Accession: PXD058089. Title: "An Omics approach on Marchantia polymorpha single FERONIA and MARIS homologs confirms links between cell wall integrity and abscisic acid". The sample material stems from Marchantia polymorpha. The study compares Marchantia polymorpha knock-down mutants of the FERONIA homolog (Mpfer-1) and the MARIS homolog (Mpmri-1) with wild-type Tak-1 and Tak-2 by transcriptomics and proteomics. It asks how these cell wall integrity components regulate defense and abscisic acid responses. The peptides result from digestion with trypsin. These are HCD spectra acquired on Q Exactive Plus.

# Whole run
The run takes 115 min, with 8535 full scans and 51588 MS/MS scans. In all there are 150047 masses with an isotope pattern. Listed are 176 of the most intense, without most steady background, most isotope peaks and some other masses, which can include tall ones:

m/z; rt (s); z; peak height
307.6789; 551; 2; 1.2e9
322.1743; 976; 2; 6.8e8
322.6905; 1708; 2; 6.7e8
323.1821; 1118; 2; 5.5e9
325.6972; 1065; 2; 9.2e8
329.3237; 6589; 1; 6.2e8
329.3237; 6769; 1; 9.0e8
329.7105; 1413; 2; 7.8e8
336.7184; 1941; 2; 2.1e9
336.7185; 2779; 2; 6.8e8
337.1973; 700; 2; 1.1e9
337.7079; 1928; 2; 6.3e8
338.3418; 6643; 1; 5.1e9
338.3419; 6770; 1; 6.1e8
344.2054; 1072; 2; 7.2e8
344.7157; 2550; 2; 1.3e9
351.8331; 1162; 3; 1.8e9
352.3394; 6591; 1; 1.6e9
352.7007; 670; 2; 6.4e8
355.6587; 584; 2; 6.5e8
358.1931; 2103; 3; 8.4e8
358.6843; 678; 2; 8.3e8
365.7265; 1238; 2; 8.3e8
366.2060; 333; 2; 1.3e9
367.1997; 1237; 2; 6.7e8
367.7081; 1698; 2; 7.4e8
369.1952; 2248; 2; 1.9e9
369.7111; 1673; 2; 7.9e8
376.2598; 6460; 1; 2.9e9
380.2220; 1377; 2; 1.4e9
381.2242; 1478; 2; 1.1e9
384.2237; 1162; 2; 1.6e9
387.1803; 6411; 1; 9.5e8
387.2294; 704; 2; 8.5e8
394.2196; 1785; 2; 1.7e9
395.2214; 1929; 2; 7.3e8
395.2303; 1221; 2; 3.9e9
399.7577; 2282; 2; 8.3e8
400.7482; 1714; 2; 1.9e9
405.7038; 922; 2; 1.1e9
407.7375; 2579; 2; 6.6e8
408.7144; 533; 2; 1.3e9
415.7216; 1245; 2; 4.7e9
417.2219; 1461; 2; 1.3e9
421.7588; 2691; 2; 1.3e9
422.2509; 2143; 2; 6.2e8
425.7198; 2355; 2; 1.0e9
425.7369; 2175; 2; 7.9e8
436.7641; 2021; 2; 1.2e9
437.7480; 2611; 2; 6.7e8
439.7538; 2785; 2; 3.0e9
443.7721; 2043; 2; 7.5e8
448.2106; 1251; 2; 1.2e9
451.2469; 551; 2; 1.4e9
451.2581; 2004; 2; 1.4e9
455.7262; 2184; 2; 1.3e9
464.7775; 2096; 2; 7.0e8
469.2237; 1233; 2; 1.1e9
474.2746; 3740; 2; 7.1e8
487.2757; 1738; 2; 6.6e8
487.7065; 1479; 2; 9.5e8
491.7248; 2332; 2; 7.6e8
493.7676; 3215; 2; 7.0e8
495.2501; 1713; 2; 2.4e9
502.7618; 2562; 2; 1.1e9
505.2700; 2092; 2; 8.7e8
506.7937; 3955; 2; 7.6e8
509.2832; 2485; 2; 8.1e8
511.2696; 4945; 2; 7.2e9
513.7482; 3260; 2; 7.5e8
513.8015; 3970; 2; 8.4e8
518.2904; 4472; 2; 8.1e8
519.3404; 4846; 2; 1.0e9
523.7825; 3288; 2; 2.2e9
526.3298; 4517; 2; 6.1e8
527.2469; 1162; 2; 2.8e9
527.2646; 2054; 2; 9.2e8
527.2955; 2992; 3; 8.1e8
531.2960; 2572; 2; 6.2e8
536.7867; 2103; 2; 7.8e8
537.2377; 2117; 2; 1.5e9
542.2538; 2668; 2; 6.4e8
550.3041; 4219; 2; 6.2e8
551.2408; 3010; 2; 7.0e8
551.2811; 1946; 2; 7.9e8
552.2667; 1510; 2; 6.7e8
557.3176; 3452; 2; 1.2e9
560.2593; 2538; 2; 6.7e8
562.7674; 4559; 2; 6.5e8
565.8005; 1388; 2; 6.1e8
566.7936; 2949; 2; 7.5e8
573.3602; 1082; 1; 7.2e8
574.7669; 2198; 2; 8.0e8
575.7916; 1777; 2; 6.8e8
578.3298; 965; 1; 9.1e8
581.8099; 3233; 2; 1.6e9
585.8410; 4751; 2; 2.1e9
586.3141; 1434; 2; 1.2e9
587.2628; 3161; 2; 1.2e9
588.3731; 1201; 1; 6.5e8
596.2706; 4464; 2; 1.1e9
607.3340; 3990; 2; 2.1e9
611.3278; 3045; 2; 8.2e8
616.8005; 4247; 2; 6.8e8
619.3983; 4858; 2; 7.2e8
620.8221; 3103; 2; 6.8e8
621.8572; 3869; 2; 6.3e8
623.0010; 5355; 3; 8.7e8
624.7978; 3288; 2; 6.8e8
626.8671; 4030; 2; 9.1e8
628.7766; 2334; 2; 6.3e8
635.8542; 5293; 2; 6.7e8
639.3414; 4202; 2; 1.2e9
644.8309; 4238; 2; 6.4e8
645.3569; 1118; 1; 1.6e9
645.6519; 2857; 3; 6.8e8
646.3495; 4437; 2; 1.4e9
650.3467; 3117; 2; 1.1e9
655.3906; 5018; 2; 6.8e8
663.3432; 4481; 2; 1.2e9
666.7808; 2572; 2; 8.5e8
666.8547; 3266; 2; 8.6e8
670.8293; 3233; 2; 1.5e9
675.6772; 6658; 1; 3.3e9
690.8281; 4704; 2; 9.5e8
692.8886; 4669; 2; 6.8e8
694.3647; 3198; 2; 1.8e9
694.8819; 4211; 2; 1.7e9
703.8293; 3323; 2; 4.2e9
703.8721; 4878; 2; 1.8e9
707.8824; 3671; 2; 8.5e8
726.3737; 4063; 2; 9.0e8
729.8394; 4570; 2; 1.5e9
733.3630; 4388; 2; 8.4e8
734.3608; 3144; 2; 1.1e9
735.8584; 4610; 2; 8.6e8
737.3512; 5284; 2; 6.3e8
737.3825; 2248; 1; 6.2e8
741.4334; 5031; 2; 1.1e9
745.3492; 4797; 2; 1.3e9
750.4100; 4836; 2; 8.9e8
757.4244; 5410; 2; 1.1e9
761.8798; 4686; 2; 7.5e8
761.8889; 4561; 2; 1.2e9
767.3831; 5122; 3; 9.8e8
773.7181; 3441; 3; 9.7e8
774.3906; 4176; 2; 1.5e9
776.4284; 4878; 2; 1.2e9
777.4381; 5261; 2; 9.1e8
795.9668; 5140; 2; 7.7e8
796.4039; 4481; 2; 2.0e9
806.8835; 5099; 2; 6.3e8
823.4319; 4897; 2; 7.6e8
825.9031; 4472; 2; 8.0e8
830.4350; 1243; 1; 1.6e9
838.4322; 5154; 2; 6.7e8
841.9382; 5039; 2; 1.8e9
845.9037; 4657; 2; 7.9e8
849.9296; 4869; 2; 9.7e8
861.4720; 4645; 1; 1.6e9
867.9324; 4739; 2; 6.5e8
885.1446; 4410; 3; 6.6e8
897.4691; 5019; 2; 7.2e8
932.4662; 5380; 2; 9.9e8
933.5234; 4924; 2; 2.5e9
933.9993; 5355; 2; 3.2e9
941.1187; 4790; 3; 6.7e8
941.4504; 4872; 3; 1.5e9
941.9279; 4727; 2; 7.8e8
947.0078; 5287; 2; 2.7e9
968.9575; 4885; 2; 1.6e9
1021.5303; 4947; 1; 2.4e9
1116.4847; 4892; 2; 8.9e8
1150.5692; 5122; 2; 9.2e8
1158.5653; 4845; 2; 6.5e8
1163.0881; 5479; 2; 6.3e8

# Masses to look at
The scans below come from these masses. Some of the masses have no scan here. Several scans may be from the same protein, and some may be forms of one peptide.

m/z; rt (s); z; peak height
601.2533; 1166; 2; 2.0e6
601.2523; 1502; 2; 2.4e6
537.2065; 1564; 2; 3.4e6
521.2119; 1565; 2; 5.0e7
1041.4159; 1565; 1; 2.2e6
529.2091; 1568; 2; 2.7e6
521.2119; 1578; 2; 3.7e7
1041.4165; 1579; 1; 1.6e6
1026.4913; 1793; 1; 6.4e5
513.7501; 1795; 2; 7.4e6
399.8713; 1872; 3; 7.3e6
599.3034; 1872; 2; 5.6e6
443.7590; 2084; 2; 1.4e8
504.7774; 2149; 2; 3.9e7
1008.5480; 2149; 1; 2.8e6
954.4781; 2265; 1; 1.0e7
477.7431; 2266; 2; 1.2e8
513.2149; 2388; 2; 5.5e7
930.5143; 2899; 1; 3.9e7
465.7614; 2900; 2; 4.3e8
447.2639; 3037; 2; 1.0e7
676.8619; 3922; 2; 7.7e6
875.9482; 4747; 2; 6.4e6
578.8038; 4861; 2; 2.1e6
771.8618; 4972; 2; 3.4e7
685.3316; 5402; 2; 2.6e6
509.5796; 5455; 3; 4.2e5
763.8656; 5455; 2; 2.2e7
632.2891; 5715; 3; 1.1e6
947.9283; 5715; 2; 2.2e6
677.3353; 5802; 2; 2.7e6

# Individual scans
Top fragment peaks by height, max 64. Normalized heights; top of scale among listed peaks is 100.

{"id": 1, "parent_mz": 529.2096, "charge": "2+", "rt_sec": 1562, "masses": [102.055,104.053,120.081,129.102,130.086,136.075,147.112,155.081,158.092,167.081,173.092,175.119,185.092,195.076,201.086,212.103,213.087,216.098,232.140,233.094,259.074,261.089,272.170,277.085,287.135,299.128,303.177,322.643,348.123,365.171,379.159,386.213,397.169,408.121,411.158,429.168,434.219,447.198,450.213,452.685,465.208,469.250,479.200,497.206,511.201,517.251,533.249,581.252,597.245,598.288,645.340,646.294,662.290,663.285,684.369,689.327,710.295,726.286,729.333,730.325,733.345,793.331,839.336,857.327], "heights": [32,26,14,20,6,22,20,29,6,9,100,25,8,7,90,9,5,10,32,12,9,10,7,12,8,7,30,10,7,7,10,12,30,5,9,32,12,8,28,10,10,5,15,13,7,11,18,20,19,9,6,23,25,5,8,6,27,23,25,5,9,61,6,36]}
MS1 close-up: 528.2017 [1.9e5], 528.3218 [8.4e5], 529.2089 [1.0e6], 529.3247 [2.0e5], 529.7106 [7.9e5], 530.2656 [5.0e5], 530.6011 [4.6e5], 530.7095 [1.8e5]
Best candidate: AEM[+15.9949]EM[+15.9949]MAGR
Confidence: low
Not ruled out: AEM[+15.9949]EMM[+15.9949]AGR, low; AEMEM[+15.9949]M[+15.9949]AGR, very low
The peaks do not settle the modification site.
Ion assignments (best match):
102.055  immonium E
104.053  immonium M
158.092  y1-NH3
173.092  a2
175.119  y1
201.086  b2
232.140  y2
303.177  y3
348.123  b3
397.169  y7-CH4SO^2+
429.168  y7^2+
434.219  y4
497.206  p-CH4SO^2+
517.251  y5-CH4SO
581.252  y5
646.294  y6-CH4SO
710.295  y6
793.331  y7-CH4SO
857.327  y7

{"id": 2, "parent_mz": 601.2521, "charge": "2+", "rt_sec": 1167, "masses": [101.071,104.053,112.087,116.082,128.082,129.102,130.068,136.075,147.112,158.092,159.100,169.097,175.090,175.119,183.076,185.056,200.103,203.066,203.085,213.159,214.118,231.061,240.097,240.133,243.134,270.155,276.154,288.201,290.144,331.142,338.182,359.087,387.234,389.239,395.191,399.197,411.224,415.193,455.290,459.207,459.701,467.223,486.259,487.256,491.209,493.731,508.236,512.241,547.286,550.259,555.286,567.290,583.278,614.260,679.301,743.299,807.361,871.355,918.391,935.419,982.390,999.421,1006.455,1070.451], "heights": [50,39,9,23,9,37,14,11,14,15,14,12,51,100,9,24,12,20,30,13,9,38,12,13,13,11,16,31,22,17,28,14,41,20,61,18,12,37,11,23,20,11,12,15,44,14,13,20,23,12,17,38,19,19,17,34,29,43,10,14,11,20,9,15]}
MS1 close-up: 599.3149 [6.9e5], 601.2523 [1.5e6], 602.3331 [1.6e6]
Best candidate: MAQQEM[+15.9949]EYR
Confidence: very high
Ion assignments:
101.071  immonium Q
104.053  immonium M
112.087  immonium R-NH3
136.075  immonium Y
158.092  y1-NH3
175.090  a2
175.119  y1
203.085  b2
331.142  b3
338.182  y2
467.223  y3
491.209  y7-H2O^2+
550.259  y4-CH4SO
614.260  y4
679.301  y5-CH4SO
743.299  y5
807.361  y6-CH4SO
871.355  y6
935.419  y7-CH4SO
982.390  y7-NH3
999.421  y7
1006.455  y8-CH4SO
1070.451  y8

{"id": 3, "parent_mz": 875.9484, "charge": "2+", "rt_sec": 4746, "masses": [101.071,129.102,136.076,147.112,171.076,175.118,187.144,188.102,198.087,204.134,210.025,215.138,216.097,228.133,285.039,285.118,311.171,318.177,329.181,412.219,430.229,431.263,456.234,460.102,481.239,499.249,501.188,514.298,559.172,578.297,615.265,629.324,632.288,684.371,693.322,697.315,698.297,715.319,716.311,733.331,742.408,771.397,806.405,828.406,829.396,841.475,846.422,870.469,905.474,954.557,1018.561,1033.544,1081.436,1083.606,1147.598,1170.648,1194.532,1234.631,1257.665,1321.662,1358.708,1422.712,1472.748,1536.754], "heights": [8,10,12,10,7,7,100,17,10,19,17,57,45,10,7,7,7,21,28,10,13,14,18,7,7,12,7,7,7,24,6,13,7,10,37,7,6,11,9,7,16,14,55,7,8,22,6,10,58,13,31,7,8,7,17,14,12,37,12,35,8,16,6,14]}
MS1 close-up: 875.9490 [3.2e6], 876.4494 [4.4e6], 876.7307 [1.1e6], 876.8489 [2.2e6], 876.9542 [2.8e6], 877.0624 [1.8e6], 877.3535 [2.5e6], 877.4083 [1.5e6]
Best candidate: TLNTSSEIVLDM[+15.9949]LNGK
Confidence: very high
Ion assignments:
129.102  y1-H2O
147.112  y1
187.144  a2
188.102  internal-NT-CO
198.087  internal-NT-H2O
204.134  y2
215.138  b2
216.097  internal-NT
228.133  internal-LN
311.171  b3-H2O
318.177  y3
329.181  b3
412.219  b4-H2O
430.229  b4
431.263  y4
499.249  b5-H2O
514.298  y5-CH4SO
578.297  y5
629.324  y6-CH4SO
693.322  y6
715.319  b7-H2O
716.311  b7-NH3
733.331  b7
742.408  y7-CH4SO
806.405  y7
828.406  b8-H2O
829.396  b8-NH3
841.475  y8-CH4SO
846.422  b8
905.474  y8
954.557  y9-CH4SO
1018.561  y9
1083.606  y10-CH4SO
1147.598  y10
1234.631  y11
1257.665  y12-CH4SO
1321.662  y12
1358.708  y13-CH4SO
1422.712  y13
1472.748  y14-CH4SO
1536.754  y14

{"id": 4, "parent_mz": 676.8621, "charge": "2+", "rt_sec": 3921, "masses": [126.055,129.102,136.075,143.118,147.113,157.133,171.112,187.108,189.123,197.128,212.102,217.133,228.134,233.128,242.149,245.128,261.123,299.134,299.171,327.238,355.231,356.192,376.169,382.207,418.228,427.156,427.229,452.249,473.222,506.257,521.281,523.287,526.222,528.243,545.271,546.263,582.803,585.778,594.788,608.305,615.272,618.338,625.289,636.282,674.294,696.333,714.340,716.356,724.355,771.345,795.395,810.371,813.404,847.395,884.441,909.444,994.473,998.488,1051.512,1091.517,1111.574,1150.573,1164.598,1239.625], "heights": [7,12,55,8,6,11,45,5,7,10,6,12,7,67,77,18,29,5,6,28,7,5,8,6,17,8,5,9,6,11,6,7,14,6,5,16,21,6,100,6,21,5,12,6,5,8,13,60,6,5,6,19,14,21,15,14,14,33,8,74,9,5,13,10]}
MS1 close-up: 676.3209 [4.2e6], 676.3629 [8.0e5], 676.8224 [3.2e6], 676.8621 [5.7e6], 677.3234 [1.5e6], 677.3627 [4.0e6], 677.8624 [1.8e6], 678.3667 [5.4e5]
Best candidate: IGAINAVVHSSDVA
Confidence: very high
Ion assignments:
143.118  a2
171.112  b2
189.123  y2
242.149  b3
299.171  internal-AIN
327.238  a4
355.231  b4
356.192  internal-GAIN
427.156  internal-HSSD
452.249  b5-NH3
523.287  b6-NH3
582.803  b12^2+
615.272  y6
696.333  y7-H2O
714.340  y7
795.395  y8-H2O
813.404  y8
884.441  y9
998.488  y10
1111.574  y11
1164.598  b12
1239.625  y13

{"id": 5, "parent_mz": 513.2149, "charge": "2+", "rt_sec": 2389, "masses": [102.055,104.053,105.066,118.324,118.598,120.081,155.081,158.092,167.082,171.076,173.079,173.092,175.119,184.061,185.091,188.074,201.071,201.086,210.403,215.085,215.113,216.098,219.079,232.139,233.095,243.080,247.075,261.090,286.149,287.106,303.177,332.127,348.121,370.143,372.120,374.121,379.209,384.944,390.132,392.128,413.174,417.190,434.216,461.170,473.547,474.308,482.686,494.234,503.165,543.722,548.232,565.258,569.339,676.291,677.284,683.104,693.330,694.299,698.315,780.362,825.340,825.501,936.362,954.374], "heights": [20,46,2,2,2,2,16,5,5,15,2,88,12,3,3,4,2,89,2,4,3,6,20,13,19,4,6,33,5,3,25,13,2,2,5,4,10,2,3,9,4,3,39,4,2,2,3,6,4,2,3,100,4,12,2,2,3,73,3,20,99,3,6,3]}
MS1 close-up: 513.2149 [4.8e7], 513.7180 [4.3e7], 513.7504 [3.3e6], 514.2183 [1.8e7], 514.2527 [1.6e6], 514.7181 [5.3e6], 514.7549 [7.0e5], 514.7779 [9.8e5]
Best candidate: AEMEMMAGR
Confidence: very high
Ion assignments:
102.055  immonium E
104.053  immonium M
158.092  y1-NH3
173.092  a2
175.119  y1
201.086  b2
215.113  y2-NH3
232.139  y2
233.095  internal-EM-CO
243.080  internal-EM-H2O
261.090  internal-EM
286.149  y3-NH3
303.177  y3
332.127  b3
372.120  internal-EME-H2O
374.121  internal-MEM-H2O
390.132  internal-EME
392.128  internal-MEM
413.174  y7^2+
417.190  y4-NH3
434.216  y4
461.170  b4
548.232  y5-NH3
565.258  y5
676.291  y6-H2O
694.299  y6
825.340  y7
954.374  y8
Likely also present: DMSQADFGR (2+, m/z 513.72): b2 247.075, y3 379.209, y4 494.234, y6 693.330, y7 780.362

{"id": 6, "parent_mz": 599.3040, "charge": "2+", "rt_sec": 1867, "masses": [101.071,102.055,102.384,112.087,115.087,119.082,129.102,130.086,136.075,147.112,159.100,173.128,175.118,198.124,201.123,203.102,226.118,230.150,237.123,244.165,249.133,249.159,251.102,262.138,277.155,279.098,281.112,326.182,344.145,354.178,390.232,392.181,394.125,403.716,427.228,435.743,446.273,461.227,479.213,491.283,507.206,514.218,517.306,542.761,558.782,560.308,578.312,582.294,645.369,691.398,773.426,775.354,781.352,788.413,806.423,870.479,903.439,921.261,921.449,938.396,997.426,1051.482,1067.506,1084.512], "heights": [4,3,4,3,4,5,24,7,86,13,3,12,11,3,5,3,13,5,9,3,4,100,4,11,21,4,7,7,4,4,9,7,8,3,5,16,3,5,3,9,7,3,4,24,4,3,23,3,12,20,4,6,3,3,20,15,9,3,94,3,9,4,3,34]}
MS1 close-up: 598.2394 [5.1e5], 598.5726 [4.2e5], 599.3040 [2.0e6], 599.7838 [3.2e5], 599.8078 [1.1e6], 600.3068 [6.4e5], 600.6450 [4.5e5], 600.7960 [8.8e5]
Best candidate: LYDDLSTKDK
Confidence: very high
Ion assignments:
129.102  y1-H2O
130.086  y1-NH3
136.075  immonium Y
147.112  y1
173.128  internal-LS-CO
201.123  internal-LS
230.150  internal-TK
249.159  a2
251.102  internal-YD-CO
262.138  y2
277.155  b2
279.098  internal-YD
344.145  internal-DDL
390.232  y3
392.181  b3
394.125  internal-YDD
403.716  y7^2+
461.227  y8^2+
479.213  a4
491.283  y4
507.206  b4
542.761  y9^2+
560.308  y5-H2O
578.312  y5
691.398  y6
788.413  y7-H2O
806.423  y7
903.439  y8-H2O
921.449  y8
1051.482  b9
1084.512  y9

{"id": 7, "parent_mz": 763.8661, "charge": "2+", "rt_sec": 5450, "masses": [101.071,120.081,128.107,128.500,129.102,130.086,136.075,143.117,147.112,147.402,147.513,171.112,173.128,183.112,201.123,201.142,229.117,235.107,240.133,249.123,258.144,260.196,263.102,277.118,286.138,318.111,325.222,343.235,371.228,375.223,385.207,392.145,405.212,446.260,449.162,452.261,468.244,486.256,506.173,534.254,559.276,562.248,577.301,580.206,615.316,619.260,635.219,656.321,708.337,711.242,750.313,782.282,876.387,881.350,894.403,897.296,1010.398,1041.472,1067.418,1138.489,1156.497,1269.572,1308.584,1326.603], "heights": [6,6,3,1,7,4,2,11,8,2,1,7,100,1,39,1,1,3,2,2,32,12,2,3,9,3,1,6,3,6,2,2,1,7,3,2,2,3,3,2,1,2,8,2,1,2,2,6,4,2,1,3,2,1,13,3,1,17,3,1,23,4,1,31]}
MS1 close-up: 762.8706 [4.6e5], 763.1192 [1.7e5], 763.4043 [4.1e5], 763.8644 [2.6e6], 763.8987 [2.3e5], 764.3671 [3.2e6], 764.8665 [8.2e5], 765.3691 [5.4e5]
Best candidate: TVGLDFEGMMADIK
Confidence: very high
Ion assignments:
120.081  immonium F
129.102  y1-H2O
130.086  y1-NH3
143.117  internal-GL-CO
147.112  y1
171.112  internal-GL
173.128  a2
183.112  b2-H2O
201.123  b2
229.117  internal-LD
235.107  internal-DF-CO
240.133  b3-H2O
249.123  internal-FE-CO
258.144  b3
260.196  y2
263.102  internal-DF
277.118  internal-FE
286.138  internal-GLD
318.111  internal-EGM
343.235  a4
371.228  b4
375.223  y3
385.207  internal-VGLD
392.145  internal-DFE
446.260  y4
449.162  internal-DFEG
468.244  b5-H2O
486.256  b5
577.301  y5
615.316  b6-H2O
708.337  y6
876.387  y8-H2O
894.403  y8
1041.472  y9
1138.489  y10-H2O
1156.497  y10
1269.572  y11
1308.584  y12-H2O
1326.603  y12

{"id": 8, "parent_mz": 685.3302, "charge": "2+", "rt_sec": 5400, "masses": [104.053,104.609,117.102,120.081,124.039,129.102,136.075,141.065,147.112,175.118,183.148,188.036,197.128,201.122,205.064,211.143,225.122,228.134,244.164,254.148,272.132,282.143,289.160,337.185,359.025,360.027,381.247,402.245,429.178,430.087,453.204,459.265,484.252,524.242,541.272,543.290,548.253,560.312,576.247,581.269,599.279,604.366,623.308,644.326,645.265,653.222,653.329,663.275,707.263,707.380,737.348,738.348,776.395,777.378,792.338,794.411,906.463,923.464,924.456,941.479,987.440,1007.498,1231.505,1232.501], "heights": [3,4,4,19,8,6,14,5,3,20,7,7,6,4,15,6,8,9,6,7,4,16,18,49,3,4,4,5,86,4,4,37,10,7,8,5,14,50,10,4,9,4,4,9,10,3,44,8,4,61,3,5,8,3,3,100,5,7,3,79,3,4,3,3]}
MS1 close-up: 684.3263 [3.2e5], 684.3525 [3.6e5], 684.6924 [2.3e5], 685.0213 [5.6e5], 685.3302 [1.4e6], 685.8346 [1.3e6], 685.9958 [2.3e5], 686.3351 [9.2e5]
Best candidate: [-17.0265]-QIGM[+15.9949]FSFTGLNR
Confidence: very high
Ion assignments:
104.053  immonium M
120.081  immonium F
175.118  y1
197.128  a2
205.064  internal-GM[+15.9949]
225.122  b2
228.134  internal-LN
254.148  a3
272.132  y2-NH3
282.143  b3
289.160  y2
402.245  y3
429.178  b4
459.265  y4
543.290  y5-NH3
548.253  a5
560.312  y5
576.247  b5
599.279  b6-CH4SO
645.265  b6-H2O
653.329  p-CH4SO^2+
663.275  b6
707.380  y6
776.395  y7-H2O
777.378  y7-NH3
792.338  b7-H2O
794.411  y7
923.464  y8-H2O
924.456  y8-NH3
941.479  y8

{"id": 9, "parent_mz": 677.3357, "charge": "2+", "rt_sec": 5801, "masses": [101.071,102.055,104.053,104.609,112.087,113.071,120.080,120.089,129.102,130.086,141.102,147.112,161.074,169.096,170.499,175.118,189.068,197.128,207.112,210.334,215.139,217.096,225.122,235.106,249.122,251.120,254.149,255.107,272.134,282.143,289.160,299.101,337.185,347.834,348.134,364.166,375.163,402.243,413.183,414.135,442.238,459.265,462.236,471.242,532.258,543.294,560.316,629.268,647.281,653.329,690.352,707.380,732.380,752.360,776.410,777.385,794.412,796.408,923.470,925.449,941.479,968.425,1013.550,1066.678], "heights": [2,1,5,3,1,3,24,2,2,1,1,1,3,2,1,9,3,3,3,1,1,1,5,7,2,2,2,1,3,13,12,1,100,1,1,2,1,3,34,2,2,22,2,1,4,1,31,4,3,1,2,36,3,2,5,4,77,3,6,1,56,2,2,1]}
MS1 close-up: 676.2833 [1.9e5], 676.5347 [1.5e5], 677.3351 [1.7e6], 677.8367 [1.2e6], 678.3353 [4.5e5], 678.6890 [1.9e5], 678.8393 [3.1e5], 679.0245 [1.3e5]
Compared with scan 8, the neutral mass is about 15.99 Da lighter. Recurring here: scan 8's y1, y2, y3, y4, y5, y6, y7 and y8. Moved by the same mass: scan 8's b4 to 413.183, b6 to 647.281.
Best candidate: [-17.0265]-QIGMFSFTGLNR
Confidence: very high
Ion assignments:
101.071  immonium Q
104.053  immonium M
112.087  immonium R-NH3
120.080  immonium F
161.074  internal-GM-CO
175.118  y1
189.068  internal-GM
197.128  a2
207.112  b2-H2O
217.096  internal-FS-H2O
225.122  b2
235.106  internal-FS
249.122  internal-FT
254.149  a3
272.134  y2-NH3
282.143  b3
289.160  y2
402.243  y3
413.183  b4
442.238  y4-NH3
459.265  y4
462.236  y8-H2O^2+
471.242  y8^2+
560.316  y5
629.268  b6-H2O
647.281  b6
690.352  y6-NH3
707.380  y6
777.385  y7-NH3
794.412  y7
923.470  y8-H2O
941.479  y8

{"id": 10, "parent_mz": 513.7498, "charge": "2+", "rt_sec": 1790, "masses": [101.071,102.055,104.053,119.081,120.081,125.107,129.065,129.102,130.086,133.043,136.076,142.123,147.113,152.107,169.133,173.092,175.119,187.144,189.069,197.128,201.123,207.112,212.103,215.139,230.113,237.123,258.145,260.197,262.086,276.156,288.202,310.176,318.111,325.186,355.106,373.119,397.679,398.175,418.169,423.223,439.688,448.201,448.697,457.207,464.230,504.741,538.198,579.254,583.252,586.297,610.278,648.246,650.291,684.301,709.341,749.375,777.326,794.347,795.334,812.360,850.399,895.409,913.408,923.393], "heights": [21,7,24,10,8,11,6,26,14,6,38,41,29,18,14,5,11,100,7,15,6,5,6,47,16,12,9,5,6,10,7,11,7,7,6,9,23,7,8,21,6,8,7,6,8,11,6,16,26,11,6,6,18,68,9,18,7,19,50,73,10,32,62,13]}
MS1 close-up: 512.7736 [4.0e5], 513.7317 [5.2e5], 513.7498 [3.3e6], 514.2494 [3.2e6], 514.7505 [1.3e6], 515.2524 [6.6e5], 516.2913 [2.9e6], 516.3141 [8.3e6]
Best candidate: LTQTC[+57.0215]FEK
Confidence: very high
Ion assignments:
101.071  immonium Q
102.055  immonium E
120.081  immonium F
129.102  y1-H2O
130.086  y1-NH3
133.043  immonium C(cam)
147.113  y1
187.144  a2
197.128  b2-H2O
212.103  internal-TQ-H2O
215.139  b2
230.113  internal-TQ
258.145  y2-H2O
262.086  internal-TC[+57.0215]
276.156  y2
325.186  b3-H2O
397.679  y6-H2O^2+
423.223  y3
448.201  y7-H2O^2+
448.697  y7-NH3^2+
457.207  y7^2+
504.741  p-H2O^2+
538.198  internal-TC[+57.0215]FE
583.252  y4
684.301  y5
794.347  y6-H2O
795.334  y6-NH3
812.360  y6
913.408  y7

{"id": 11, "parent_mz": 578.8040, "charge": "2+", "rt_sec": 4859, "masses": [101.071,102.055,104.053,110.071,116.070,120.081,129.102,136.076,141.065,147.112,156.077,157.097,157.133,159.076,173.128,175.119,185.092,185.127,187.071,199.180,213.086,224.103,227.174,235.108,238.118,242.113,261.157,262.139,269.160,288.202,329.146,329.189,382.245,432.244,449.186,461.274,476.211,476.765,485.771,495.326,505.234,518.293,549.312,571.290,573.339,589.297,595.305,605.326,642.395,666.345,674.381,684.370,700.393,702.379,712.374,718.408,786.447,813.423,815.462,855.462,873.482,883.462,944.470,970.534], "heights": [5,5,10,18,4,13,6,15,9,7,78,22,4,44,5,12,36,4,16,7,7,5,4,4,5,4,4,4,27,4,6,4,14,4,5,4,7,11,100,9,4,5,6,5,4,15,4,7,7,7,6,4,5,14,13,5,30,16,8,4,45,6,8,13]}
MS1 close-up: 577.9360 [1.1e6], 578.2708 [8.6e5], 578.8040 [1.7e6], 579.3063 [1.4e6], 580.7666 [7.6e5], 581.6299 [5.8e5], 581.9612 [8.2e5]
Best candidate: DAPSGSFILLH
Confidence: very high
Ion assignments:
110.071  immonium H
120.081  immonium F
156.077  y1
157.097  internal-PS-CO
159.076  a2
185.092  internal-PS
187.071  b2
199.180  internal-IL-CO
224.103  internal-PSG-H2O
227.174  internal-IL
235.108  internal-SF
242.113  internal-PSG
261.157  internal-FI
269.160  y2
329.146  internal-PSGS
382.245  y3
461.274  internal-SFIL
476.211  internal-PSGSF
476.765  y9-H2O^2+
485.771  y9^2+
495.326  y4
589.297  internal-PSGSFI
642.395  y5
786.447  y7
873.482  y8
970.534  y9

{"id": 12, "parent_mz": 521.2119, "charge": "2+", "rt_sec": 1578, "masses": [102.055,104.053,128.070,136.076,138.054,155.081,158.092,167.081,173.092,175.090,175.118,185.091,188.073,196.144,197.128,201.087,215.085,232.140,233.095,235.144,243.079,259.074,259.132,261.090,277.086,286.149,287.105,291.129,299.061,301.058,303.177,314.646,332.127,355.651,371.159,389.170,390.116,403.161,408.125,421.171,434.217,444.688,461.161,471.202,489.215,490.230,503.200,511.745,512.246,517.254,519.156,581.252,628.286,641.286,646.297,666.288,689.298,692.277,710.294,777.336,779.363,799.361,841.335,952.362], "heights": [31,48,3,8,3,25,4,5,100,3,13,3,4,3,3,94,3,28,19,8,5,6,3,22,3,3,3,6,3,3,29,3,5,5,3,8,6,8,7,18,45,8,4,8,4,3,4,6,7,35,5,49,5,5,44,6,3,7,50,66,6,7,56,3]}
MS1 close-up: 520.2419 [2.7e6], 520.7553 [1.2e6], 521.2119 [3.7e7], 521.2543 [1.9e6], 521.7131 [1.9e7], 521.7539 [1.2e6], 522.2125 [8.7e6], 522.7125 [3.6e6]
Compared with scan 5, the neutral mass is about 15.99 Da heavier. Shared peaks include that scan's b2, b3, y1, y2, y3 and y4. Shifted by that mass, divided by the ion's charge: scan 5's y5 to 581.252, y6 to 710.294, y7 to 841.335, y7^2+ to 421.171.
Best candidate: AEMEM[+15.9949]MAGR
Confidence: very high
Ion assignments:
102.055  immonium E
104.053  immonium M
158.092  y1-NH3
173.092  a2
175.118  y1
201.087  b2
232.140  y2
233.095  internal-EM-CO
243.079  internal-EM-H2O
259.074  internal-EM[+15.9949]-H2O
259.132  y5-CH4SO^2+
261.090  internal-EM
277.086  internal-EM[+15.9949]
286.149  y3-NH3
291.129  y5^2+
303.177  y3
332.127  b3
355.651  y6^2+
389.170  y7-CH4SO^2+
390.116  internal-MEM[+15.9949]-H2O
408.125  internal-MEM[+15.9949]
421.171  y7^2+
434.217  y4
489.215  p-CH4SO^2+
517.254  y5-CH4SO
581.252  y5
646.297  y6-CH4SO
692.277  y6-H2O
710.294  y6
777.336  y7-CH4SO
841.335  y7
952.362  y8-H2O

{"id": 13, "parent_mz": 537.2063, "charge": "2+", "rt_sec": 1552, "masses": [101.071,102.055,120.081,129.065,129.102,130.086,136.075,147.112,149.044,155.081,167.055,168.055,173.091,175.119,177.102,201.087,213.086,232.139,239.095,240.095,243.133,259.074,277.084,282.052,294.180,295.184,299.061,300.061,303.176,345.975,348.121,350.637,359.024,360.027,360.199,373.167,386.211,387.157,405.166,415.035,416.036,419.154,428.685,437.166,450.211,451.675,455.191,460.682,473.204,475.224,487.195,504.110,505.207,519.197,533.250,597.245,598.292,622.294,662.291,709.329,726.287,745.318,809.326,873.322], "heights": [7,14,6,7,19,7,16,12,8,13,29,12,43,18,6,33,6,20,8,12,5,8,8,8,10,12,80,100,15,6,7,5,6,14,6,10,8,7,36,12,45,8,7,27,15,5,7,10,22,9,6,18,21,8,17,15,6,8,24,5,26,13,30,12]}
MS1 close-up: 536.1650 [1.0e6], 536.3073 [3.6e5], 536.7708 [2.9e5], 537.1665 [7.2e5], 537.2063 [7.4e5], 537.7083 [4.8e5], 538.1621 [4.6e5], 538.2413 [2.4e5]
Best candidate: AEM[+15.9949]EMM[+31.9898]AGR
Confidence: low
Not ruled out: AEM[+15.9949]EM[+31.9898]MAGR, low
The peaks do not settle the modification site.
Ion assignments (best match):
102.055  immonium E
173.091  a2
175.119  y1
201.087  b2
232.139  y2
303.176  y3
348.121  b3
405.166  y7-CH4SO^2+
437.166  y7^2+
505.207  p-CH4SO^2+
597.245  y5
726.287  y6
809.326  y7-CH4SO
873.322  y7

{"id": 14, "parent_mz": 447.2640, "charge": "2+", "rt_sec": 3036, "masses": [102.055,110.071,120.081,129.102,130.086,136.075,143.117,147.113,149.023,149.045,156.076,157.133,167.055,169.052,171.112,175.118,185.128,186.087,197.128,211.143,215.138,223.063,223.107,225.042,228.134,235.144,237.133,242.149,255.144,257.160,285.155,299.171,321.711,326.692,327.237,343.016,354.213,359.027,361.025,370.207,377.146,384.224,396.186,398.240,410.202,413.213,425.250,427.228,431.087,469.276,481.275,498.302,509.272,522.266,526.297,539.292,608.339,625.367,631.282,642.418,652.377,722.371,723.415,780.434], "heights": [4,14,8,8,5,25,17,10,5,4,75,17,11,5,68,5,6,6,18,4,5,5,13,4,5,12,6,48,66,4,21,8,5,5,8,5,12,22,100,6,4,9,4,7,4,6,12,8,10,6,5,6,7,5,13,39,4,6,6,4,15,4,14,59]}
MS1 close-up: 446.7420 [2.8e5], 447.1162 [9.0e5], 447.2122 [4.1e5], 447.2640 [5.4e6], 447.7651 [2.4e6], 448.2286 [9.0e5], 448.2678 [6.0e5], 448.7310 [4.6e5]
Relative to scan 4, this peptide measures about 459.20 Da lighter. The peaks in common include that scan's b2 and b3. Shifted by that mass: scan 4's y6 to 156.076 (y1 here), y7 to 255.144 (y2 here), y8 to 354.213 (y3 here), y9 to 425.250 (y4 here), y10 to 539.292 (y5 here).
Best candidate: IGAINAVVH
Confidence: very high
Ion assignments:
110.071  immonium H
143.117  a2
156.076  y1
157.133  internal-AI-CO
171.112  b2
185.128  internal-AI
186.087  internal-NA
228.134  internal-IN
237.133  y2-H2O
242.149  b3
255.144  y2
285.155  internal-NAV
299.171  internal-AIN
326.692  y6^2+
354.213  y3
370.207  internal-AINA
384.224  internal-NAVV
398.240  internal-INAV
425.250  y4
469.276  b5
522.266  y5-NH3
539.292  y5
652.377  y6
723.415  y7
780.434  y8

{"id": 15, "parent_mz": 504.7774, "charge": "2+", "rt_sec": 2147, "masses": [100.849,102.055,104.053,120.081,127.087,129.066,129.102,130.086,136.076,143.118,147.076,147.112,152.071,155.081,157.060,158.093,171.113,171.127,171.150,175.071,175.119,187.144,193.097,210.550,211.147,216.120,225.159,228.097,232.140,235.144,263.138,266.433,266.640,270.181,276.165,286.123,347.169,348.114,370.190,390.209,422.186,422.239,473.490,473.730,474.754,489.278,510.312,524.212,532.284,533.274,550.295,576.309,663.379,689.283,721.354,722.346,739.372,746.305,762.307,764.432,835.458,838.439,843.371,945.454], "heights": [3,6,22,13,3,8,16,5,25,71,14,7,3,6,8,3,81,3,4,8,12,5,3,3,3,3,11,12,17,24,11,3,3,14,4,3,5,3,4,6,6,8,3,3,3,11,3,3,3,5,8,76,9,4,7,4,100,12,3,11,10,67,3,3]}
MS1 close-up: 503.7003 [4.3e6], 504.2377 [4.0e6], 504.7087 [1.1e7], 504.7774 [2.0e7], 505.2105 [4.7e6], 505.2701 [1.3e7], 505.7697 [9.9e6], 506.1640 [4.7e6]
Best candidate: AVVYSVNTR
Confidence: very high
Ion assignments:
136.076  immonium Y
143.118  a2
158.093  y1-NH3
171.113  b2
175.119  y1
235.144  internal-VY-CO
263.138  internal-VY
270.181  b3
276.165  y2
370.190  y6^2+
390.209  y3
489.278  y4
576.309  y5
721.354  y6-H2O
722.346  y6-NH3
739.372  y6
838.439  y7
Likely also present: SSATIQFQK (2+, m/z 505.27): y1 147.112, b2 175.071, y3 422.239, y4 550.295, y5 663.379, y6 764.432

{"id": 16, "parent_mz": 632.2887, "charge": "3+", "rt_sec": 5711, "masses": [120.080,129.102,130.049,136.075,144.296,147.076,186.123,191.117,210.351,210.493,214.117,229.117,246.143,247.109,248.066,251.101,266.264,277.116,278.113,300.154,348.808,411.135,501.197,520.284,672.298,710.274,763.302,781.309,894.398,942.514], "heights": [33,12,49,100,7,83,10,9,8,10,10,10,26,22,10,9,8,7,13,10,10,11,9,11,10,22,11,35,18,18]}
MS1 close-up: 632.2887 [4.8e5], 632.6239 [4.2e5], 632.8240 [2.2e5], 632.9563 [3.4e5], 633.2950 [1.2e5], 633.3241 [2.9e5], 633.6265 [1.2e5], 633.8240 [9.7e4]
Best candidate: C[+57.0215]SYLADAIIDSYYNVQ
Confidence: high
Ion assignments:
130.049  y1-NH3
136.075  immonium Y
147.076  y1
186.123  internal-NV-CO
214.117  internal-NV
229.117  y2-NH3
246.143  y2
248.066  b2
251.101  internal-SY
278.113  internal-YN
300.154  internal-LAD
411.135  b3
710.274  b6
763.302  b7-H2O
781.309  b7
894.398  b8

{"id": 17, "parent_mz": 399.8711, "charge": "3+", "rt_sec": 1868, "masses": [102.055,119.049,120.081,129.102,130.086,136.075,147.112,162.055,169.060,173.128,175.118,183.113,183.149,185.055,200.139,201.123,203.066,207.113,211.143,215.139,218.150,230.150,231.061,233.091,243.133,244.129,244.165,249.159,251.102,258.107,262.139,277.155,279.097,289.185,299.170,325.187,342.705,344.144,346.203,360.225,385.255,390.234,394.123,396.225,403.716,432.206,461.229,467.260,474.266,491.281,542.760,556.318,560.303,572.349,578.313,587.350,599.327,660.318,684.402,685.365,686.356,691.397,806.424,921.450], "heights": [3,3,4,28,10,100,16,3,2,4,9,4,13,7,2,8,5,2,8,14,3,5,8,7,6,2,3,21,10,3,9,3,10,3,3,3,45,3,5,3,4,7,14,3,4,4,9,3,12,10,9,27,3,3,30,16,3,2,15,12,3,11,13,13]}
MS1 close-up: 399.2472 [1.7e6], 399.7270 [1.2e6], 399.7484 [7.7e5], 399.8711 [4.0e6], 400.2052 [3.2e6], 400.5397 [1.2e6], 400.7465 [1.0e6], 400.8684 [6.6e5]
Same neutral mass as scan 6, in a different charge state and at about the same time. The peaks in common include scan 6's y4, y5, y6, y7, y7^2+, y8, y8^2+ and y9^2+.
Best candidate: LYDDLSTKDK
Confidence: very high
Ion assignments:
129.102  y1-H2O
130.086  y1-NH3
136.075  immonium Y
147.112  y1
173.128  internal-LS-CO
183.113  internal-LS-H2O
201.123  internal-LS
203.066  internal-DD-CO
230.150  internal-TK
231.061  internal-DD
244.129  y2-H2O
249.159  a2
251.102  internal-YD-CO
262.139  y2
277.155  b2
279.097  internal-YD
344.144  internal-DDL
346.203  y6^2+
390.234  y3
394.123  internal-YDD
403.716  y7^2+
432.206  internal-STKD
461.229  y8^2+
491.281  y4
542.760  y9^2+
560.303  y5-H2O
578.313  y5
691.397  y6
806.424  y7
921.450  y8

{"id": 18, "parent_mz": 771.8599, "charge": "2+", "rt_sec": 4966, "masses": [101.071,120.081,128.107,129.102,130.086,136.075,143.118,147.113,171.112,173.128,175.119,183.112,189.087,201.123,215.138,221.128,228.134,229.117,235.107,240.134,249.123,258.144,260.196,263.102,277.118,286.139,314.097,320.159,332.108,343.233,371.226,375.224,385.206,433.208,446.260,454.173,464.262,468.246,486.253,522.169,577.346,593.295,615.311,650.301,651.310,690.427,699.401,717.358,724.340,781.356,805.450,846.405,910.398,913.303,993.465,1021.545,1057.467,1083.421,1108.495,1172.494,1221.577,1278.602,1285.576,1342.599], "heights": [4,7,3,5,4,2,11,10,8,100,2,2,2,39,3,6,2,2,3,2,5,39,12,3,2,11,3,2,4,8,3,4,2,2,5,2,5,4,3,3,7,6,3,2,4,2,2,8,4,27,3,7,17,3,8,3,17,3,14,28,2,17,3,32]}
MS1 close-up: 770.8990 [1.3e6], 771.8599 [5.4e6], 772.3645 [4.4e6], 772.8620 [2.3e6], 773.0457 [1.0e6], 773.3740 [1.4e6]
Against scan 7, this peptide measures about 15.99 Da heavier. Shared peaks include that scan's b2, b3, b4, b5, y1, y2, y3 and y4. Shifted by that mass: scan 7's y5 to 593.295, y6 to 724.340, y8 to 910.398, y9 to 1057.467, y10 to 1172.494.
Best candidate: TVGLDFEGMM[+15.9949]ADIK
Confidence: high
Ion assignments:
120.081  immonium F
129.102  y1-H2O
130.086  y1-NH3
143.118  internal-GL-CO
147.113  y1
171.112  internal-GL
173.128  a2
183.112  b2-H2O
201.123  b2
229.117  internal-LD
235.107  internal-DF-CO
240.134  b3-H2O
249.123  internal-FE-CO
258.144  b3
260.196  y2
263.102  internal-DF
277.118  internal-FE
286.139  internal-GLD
343.233  a4
371.226  b4
375.224  y3
385.206  internal-VGLD
433.208  internal-GLDF
446.260  y4
468.246  b5-H2O
486.253  b5
593.295  y5
615.311  b6-H2O
717.358  y7-CH4SO
724.340  y6
781.356  y7
846.405  y8-CH4SO
910.398  y8
993.465  y9-CH4SO
1057.467  y9
1108.495  y10-CH4SO
1172.494  y10
1221.577  y11-CH4SO
1278.602  y12-CH4SO
1285.576  y11
1342.599  y12

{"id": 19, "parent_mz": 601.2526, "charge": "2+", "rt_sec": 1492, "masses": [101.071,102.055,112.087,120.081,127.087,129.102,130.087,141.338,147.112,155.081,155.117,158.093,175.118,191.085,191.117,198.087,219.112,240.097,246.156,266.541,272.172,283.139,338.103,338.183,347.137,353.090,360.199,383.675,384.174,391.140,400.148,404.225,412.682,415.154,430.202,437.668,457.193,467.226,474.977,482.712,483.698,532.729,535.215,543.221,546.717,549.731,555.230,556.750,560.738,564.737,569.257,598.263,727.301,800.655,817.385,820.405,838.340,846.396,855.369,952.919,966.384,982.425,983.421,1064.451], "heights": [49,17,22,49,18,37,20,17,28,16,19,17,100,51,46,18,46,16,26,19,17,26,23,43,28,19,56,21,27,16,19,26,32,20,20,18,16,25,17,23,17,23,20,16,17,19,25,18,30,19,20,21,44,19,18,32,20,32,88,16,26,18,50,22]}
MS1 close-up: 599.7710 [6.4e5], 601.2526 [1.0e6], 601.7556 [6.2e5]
Same precursor as scan 2, but 5 min later. A modification may sit on another residue here, which would move the fragments between the two sites. Shared peaks include scan 2's y1, y2 and y3.
Best candidate: M[+15.9949]AQQEMEYR
Confidence: very high
Ion assignments:
101.071  immonium Q
102.055  immonium E
112.087  immonium R-NH3
155.081  b2-CH4SO
158.093  y1-NH3
175.118  y1
191.085  a2
283.139  b3-CH4SO
338.183  y2
347.137  b3
457.193  b4-H2O
467.226  y3
483.698  y7-NH3^2+
598.263  y4
727.301  y5
838.340  y6-NH3
855.369  y6
966.384  y7-NH3
983.421  y7

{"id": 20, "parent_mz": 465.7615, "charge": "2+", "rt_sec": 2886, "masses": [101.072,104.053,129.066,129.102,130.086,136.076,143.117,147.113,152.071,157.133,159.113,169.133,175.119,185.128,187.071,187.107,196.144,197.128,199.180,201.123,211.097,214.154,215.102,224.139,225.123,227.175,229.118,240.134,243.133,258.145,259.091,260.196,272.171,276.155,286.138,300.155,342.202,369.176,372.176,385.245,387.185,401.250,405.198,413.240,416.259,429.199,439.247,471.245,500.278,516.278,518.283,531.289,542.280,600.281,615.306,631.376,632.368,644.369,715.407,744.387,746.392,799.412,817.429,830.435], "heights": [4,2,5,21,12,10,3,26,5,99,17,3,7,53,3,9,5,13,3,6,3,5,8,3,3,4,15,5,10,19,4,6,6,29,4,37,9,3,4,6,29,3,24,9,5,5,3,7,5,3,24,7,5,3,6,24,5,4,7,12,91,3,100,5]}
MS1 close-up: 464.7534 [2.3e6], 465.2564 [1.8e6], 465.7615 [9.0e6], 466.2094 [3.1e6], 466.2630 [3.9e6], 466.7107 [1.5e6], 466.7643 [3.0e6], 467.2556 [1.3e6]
Best candidate: IADLIEEK
Confidence: very high
Ion assignments:
129.102  y1-H2O
130.086  y1-NH3
147.113  y1
157.133  a2
185.128  b2
187.071  internal-AD
199.180  internal-LI-CO
201.123  internal-DL-CO
225.123  internal-IE-H2O
227.175  internal-LI
229.118  internal-DL
243.133  internal-IE
258.145  y2-H2O
259.091  internal-EE
276.155  y2
300.155  b3
342.202  internal-DLI
372.176  internal-IEE
385.245  a4
387.185  y3-H2O
405.198  y3
413.240  b4
471.245  internal-DLIE
518.283  y4
746.392  y6
799.412  y7-H2O
817.429  y7

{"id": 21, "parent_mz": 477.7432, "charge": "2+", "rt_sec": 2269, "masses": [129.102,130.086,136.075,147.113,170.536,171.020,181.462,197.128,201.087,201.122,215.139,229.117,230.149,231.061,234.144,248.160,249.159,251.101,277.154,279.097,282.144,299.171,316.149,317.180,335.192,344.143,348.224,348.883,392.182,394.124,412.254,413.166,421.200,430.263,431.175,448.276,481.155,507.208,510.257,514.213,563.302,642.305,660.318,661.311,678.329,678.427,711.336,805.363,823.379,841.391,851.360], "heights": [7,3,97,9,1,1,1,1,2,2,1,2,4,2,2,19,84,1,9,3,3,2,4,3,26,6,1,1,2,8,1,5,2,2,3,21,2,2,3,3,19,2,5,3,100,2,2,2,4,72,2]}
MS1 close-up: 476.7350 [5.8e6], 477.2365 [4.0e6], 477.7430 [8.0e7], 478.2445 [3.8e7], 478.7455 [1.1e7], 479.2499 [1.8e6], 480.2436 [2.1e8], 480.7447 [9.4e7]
Compared with scan 17, the neutral mass is about 243.12 Da lighter. Recurring here: that scan's b2 and y1. Shifted by that mass: scan 17's y4 to 248.160 (y2 here), y5 to 335.192 (y3 here), y6 to 448.276 (y4 here), y7 to 563.302 (y5 here), y8 to 678.329 (y6 here).
Best candidate: LYDDLSTK
Confidence: very high
Ion assignments:
129.102  y1-H2O
130.086  y1-NH3
136.075  immonium Y
147.113  y1
201.122  internal-LS
229.117  internal-DL
230.149  y2-H2O
231.061  internal-DD
248.160  y2
249.159  a2
251.101  internal-YD-CO
277.154  b2
279.097  internal-YD
316.149  internal-DLS
317.180  y3-H2O
335.192  y3
344.143  internal-DDL
392.182  b3
394.124  internal-YDD
421.200  y7^2+
430.263  y4-H2O
431.175  internal-DDLS
448.276  y4
507.208  b4
563.302  y5
660.318  y6-H2O
678.329  y6
823.379  y7-H2O
841.391  y7

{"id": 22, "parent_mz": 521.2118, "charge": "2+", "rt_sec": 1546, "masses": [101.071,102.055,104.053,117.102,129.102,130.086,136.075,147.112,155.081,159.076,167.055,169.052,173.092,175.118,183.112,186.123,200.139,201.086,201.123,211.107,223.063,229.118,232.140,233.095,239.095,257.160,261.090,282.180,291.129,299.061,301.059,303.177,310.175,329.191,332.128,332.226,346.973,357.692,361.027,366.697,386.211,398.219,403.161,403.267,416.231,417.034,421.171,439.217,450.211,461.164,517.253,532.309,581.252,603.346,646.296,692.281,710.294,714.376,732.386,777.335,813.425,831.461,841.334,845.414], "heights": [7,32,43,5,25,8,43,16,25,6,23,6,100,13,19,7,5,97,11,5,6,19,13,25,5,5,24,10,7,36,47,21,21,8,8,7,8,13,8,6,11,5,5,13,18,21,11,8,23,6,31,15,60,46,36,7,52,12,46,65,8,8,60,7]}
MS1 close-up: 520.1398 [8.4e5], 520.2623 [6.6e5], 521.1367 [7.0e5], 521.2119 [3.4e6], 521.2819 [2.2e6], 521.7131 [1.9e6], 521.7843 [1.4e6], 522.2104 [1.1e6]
The same precursor as scan 12. A modification may sit on another residue here, which would move the fragments between the two sites. Shared peaks include that scan's y1, y2, y3, y5, y5^2+, y6, y7 and y7^2+.
Best candidate: AEMEMM[+15.9949]AGR
Confidence: very high
Ion assignments:
102.055  immonium E
104.053  immonium M
173.092  a2
175.118  y1
201.086  b2
232.140  y2
291.129  y5^2+
303.177  y3
332.128  b3
386.211  y4-CH4SO
421.171  y7^2+
450.211  y4
461.164  b4
517.253  y5-CH4SO
581.252  y5
646.296  y6-CH4SO
692.281  y6-H2O
710.294  y6
777.335  y7-CH4SO
841.334  y7

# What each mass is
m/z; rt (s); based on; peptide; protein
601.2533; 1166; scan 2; MAQQEM[+15.9949]EYR; Mitochondrial import inner membrane translocase subunit (A0A176WA86)
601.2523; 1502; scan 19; M[+15.9949]AQQEMEYR; Mitochondrial import inner membrane translocase subunit (A0A176WA86)
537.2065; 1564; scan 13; AEM[+15.9949]EMM[+31.9898]AGR (site uncertain); Aspartate aminotransferase (A0AAF6ARD4)
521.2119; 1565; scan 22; AEMEMM[+15.9949]AGR; Aspartate aminotransferase (A0AAF6ARD4)
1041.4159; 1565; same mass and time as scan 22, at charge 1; AEMEMM[+15.9949]AGR; Aspartate aminotransferase (A0AAF6ARD4)
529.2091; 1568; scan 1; AEM[+15.9949]EM[+15.9949]MAGR (site uncertain); Aspartate aminotransferase (A0AAF6ARD4)
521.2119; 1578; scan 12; AEMEM[+15.9949]MAGR; Aspartate aminotransferase (A0AAF6ARD4)
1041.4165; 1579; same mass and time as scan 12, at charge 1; AEMEM[+15.9949]MAGR; Aspartate aminotransferase (A0AAF6ARD4)
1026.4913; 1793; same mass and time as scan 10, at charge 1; LTQTC[+57.0215]FEK; Mitochondrial import inner membrane translocase subunit (A0A176WA86)
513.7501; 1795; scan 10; LTQTC[+57.0215]FEK; Mitochondrial import inner membrane translocase subunit (A0A176WA86)
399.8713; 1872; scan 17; LYDDLSTKDK; Aspartate aminotransferase (A0AAF6ARD4)
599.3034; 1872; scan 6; LYDDLSTKDK; Aspartate aminotransferase (A0AAF6ARD4)
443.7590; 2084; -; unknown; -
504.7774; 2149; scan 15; AVVYSVNTR; NAD-dependent epimerase/dehydratase domain-containing protein (A0A176VD60)
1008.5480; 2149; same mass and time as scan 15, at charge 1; AVVYSVNTR; NAD-dependent epimerase/dehydratase domain-containing protein (A0A176VD60)
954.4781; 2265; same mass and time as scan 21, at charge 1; LYDDLSTK; Aspartate aminotransferase (A0AAF6ARD4)
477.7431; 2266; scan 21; LYDDLSTK; Aspartate aminotransferase (A0AAF6ARD4)
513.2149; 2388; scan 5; AEMEMMAGR; Aspartate aminotransferase (A0AAF6ARD4)
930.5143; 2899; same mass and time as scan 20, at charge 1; IADLIEEK; Aspartate aminotransferase (A0AAF6ARD4)
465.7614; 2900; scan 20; IADLIEEK; Aspartate aminotransferase (A0AAF6ARD4)
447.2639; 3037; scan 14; IGAINAVVH; Aspartate aminotransferase (A0AAF6ARD4)
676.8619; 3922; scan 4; IGAINAVVHSSDVA; Aspartate aminotransferase (A0AAF6ARD4)
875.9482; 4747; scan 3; TLNTSSEIVLDM[+15.9949]LNGK; NAD-dependent epimerase/dehydratase domain-containing protein (A0A176VD60)
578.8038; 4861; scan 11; DAPSGSFILLH; Aspartate aminotransferase (A0AAF6ARD4)
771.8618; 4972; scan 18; TVGLDFEGMM[+15.9949]ADIK; Aspartate aminotransferase (A0AAF6ARD4)
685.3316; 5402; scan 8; [-17.0265]-QIGM[+15.9949]FSFTGLNR; Aspartate aminotransferase (A0AAF6ARD4)
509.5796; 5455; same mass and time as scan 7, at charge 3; TVGLDFEGMMADIK; Aspartate aminotransferase (A0AAF6ARD4)
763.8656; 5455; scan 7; TVGLDFEGMMADIK; Aspartate aminotransferase (A0AAF6ARD4)
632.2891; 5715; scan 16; C[+57.0215]SYLADAIIDSYYNVQ; Aspartate aminotransferase (A0AAF6ARD4)
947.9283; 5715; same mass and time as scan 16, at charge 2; C[+57.0215]SYLADAIIDSYYNVQ; Aspartate aminotransferase (A0AAF6ARD4)
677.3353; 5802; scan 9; [-17.0265]-QIGMFSFTGLNR; Aspartate aminotransferase (A0AAF6ARD4)

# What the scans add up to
- Scans 1, 4, 5, 6, 7, 8, 9, 11, 12, 13, 14, 16, 17, 18, 20, 21 and 22: 10 peptides of Aspartate aminotransferase (Mp_1g17920, A0AAF6ARD4). These scans cover residues 255-279, 298-305, 357-370, 411-419, 427-436, 447-458 and 488-503 of its 503 residues.
- Scans 2, 10 and 19: 2 peptides of Mitochondrial import inner membrane translocase subunit (AXG93_3893s1040, A0A176WA86). These scans cover residues 21-29 and 36-43 of its 95 residues.
- Scans 3 and 15: 2 peptides of NAD-dependent epimerase/dehydratase domain-containing protein (AXG93_4846s1220, A0A176VD60). These scans cover residues 256-271 and 342-350 of its 546 residues.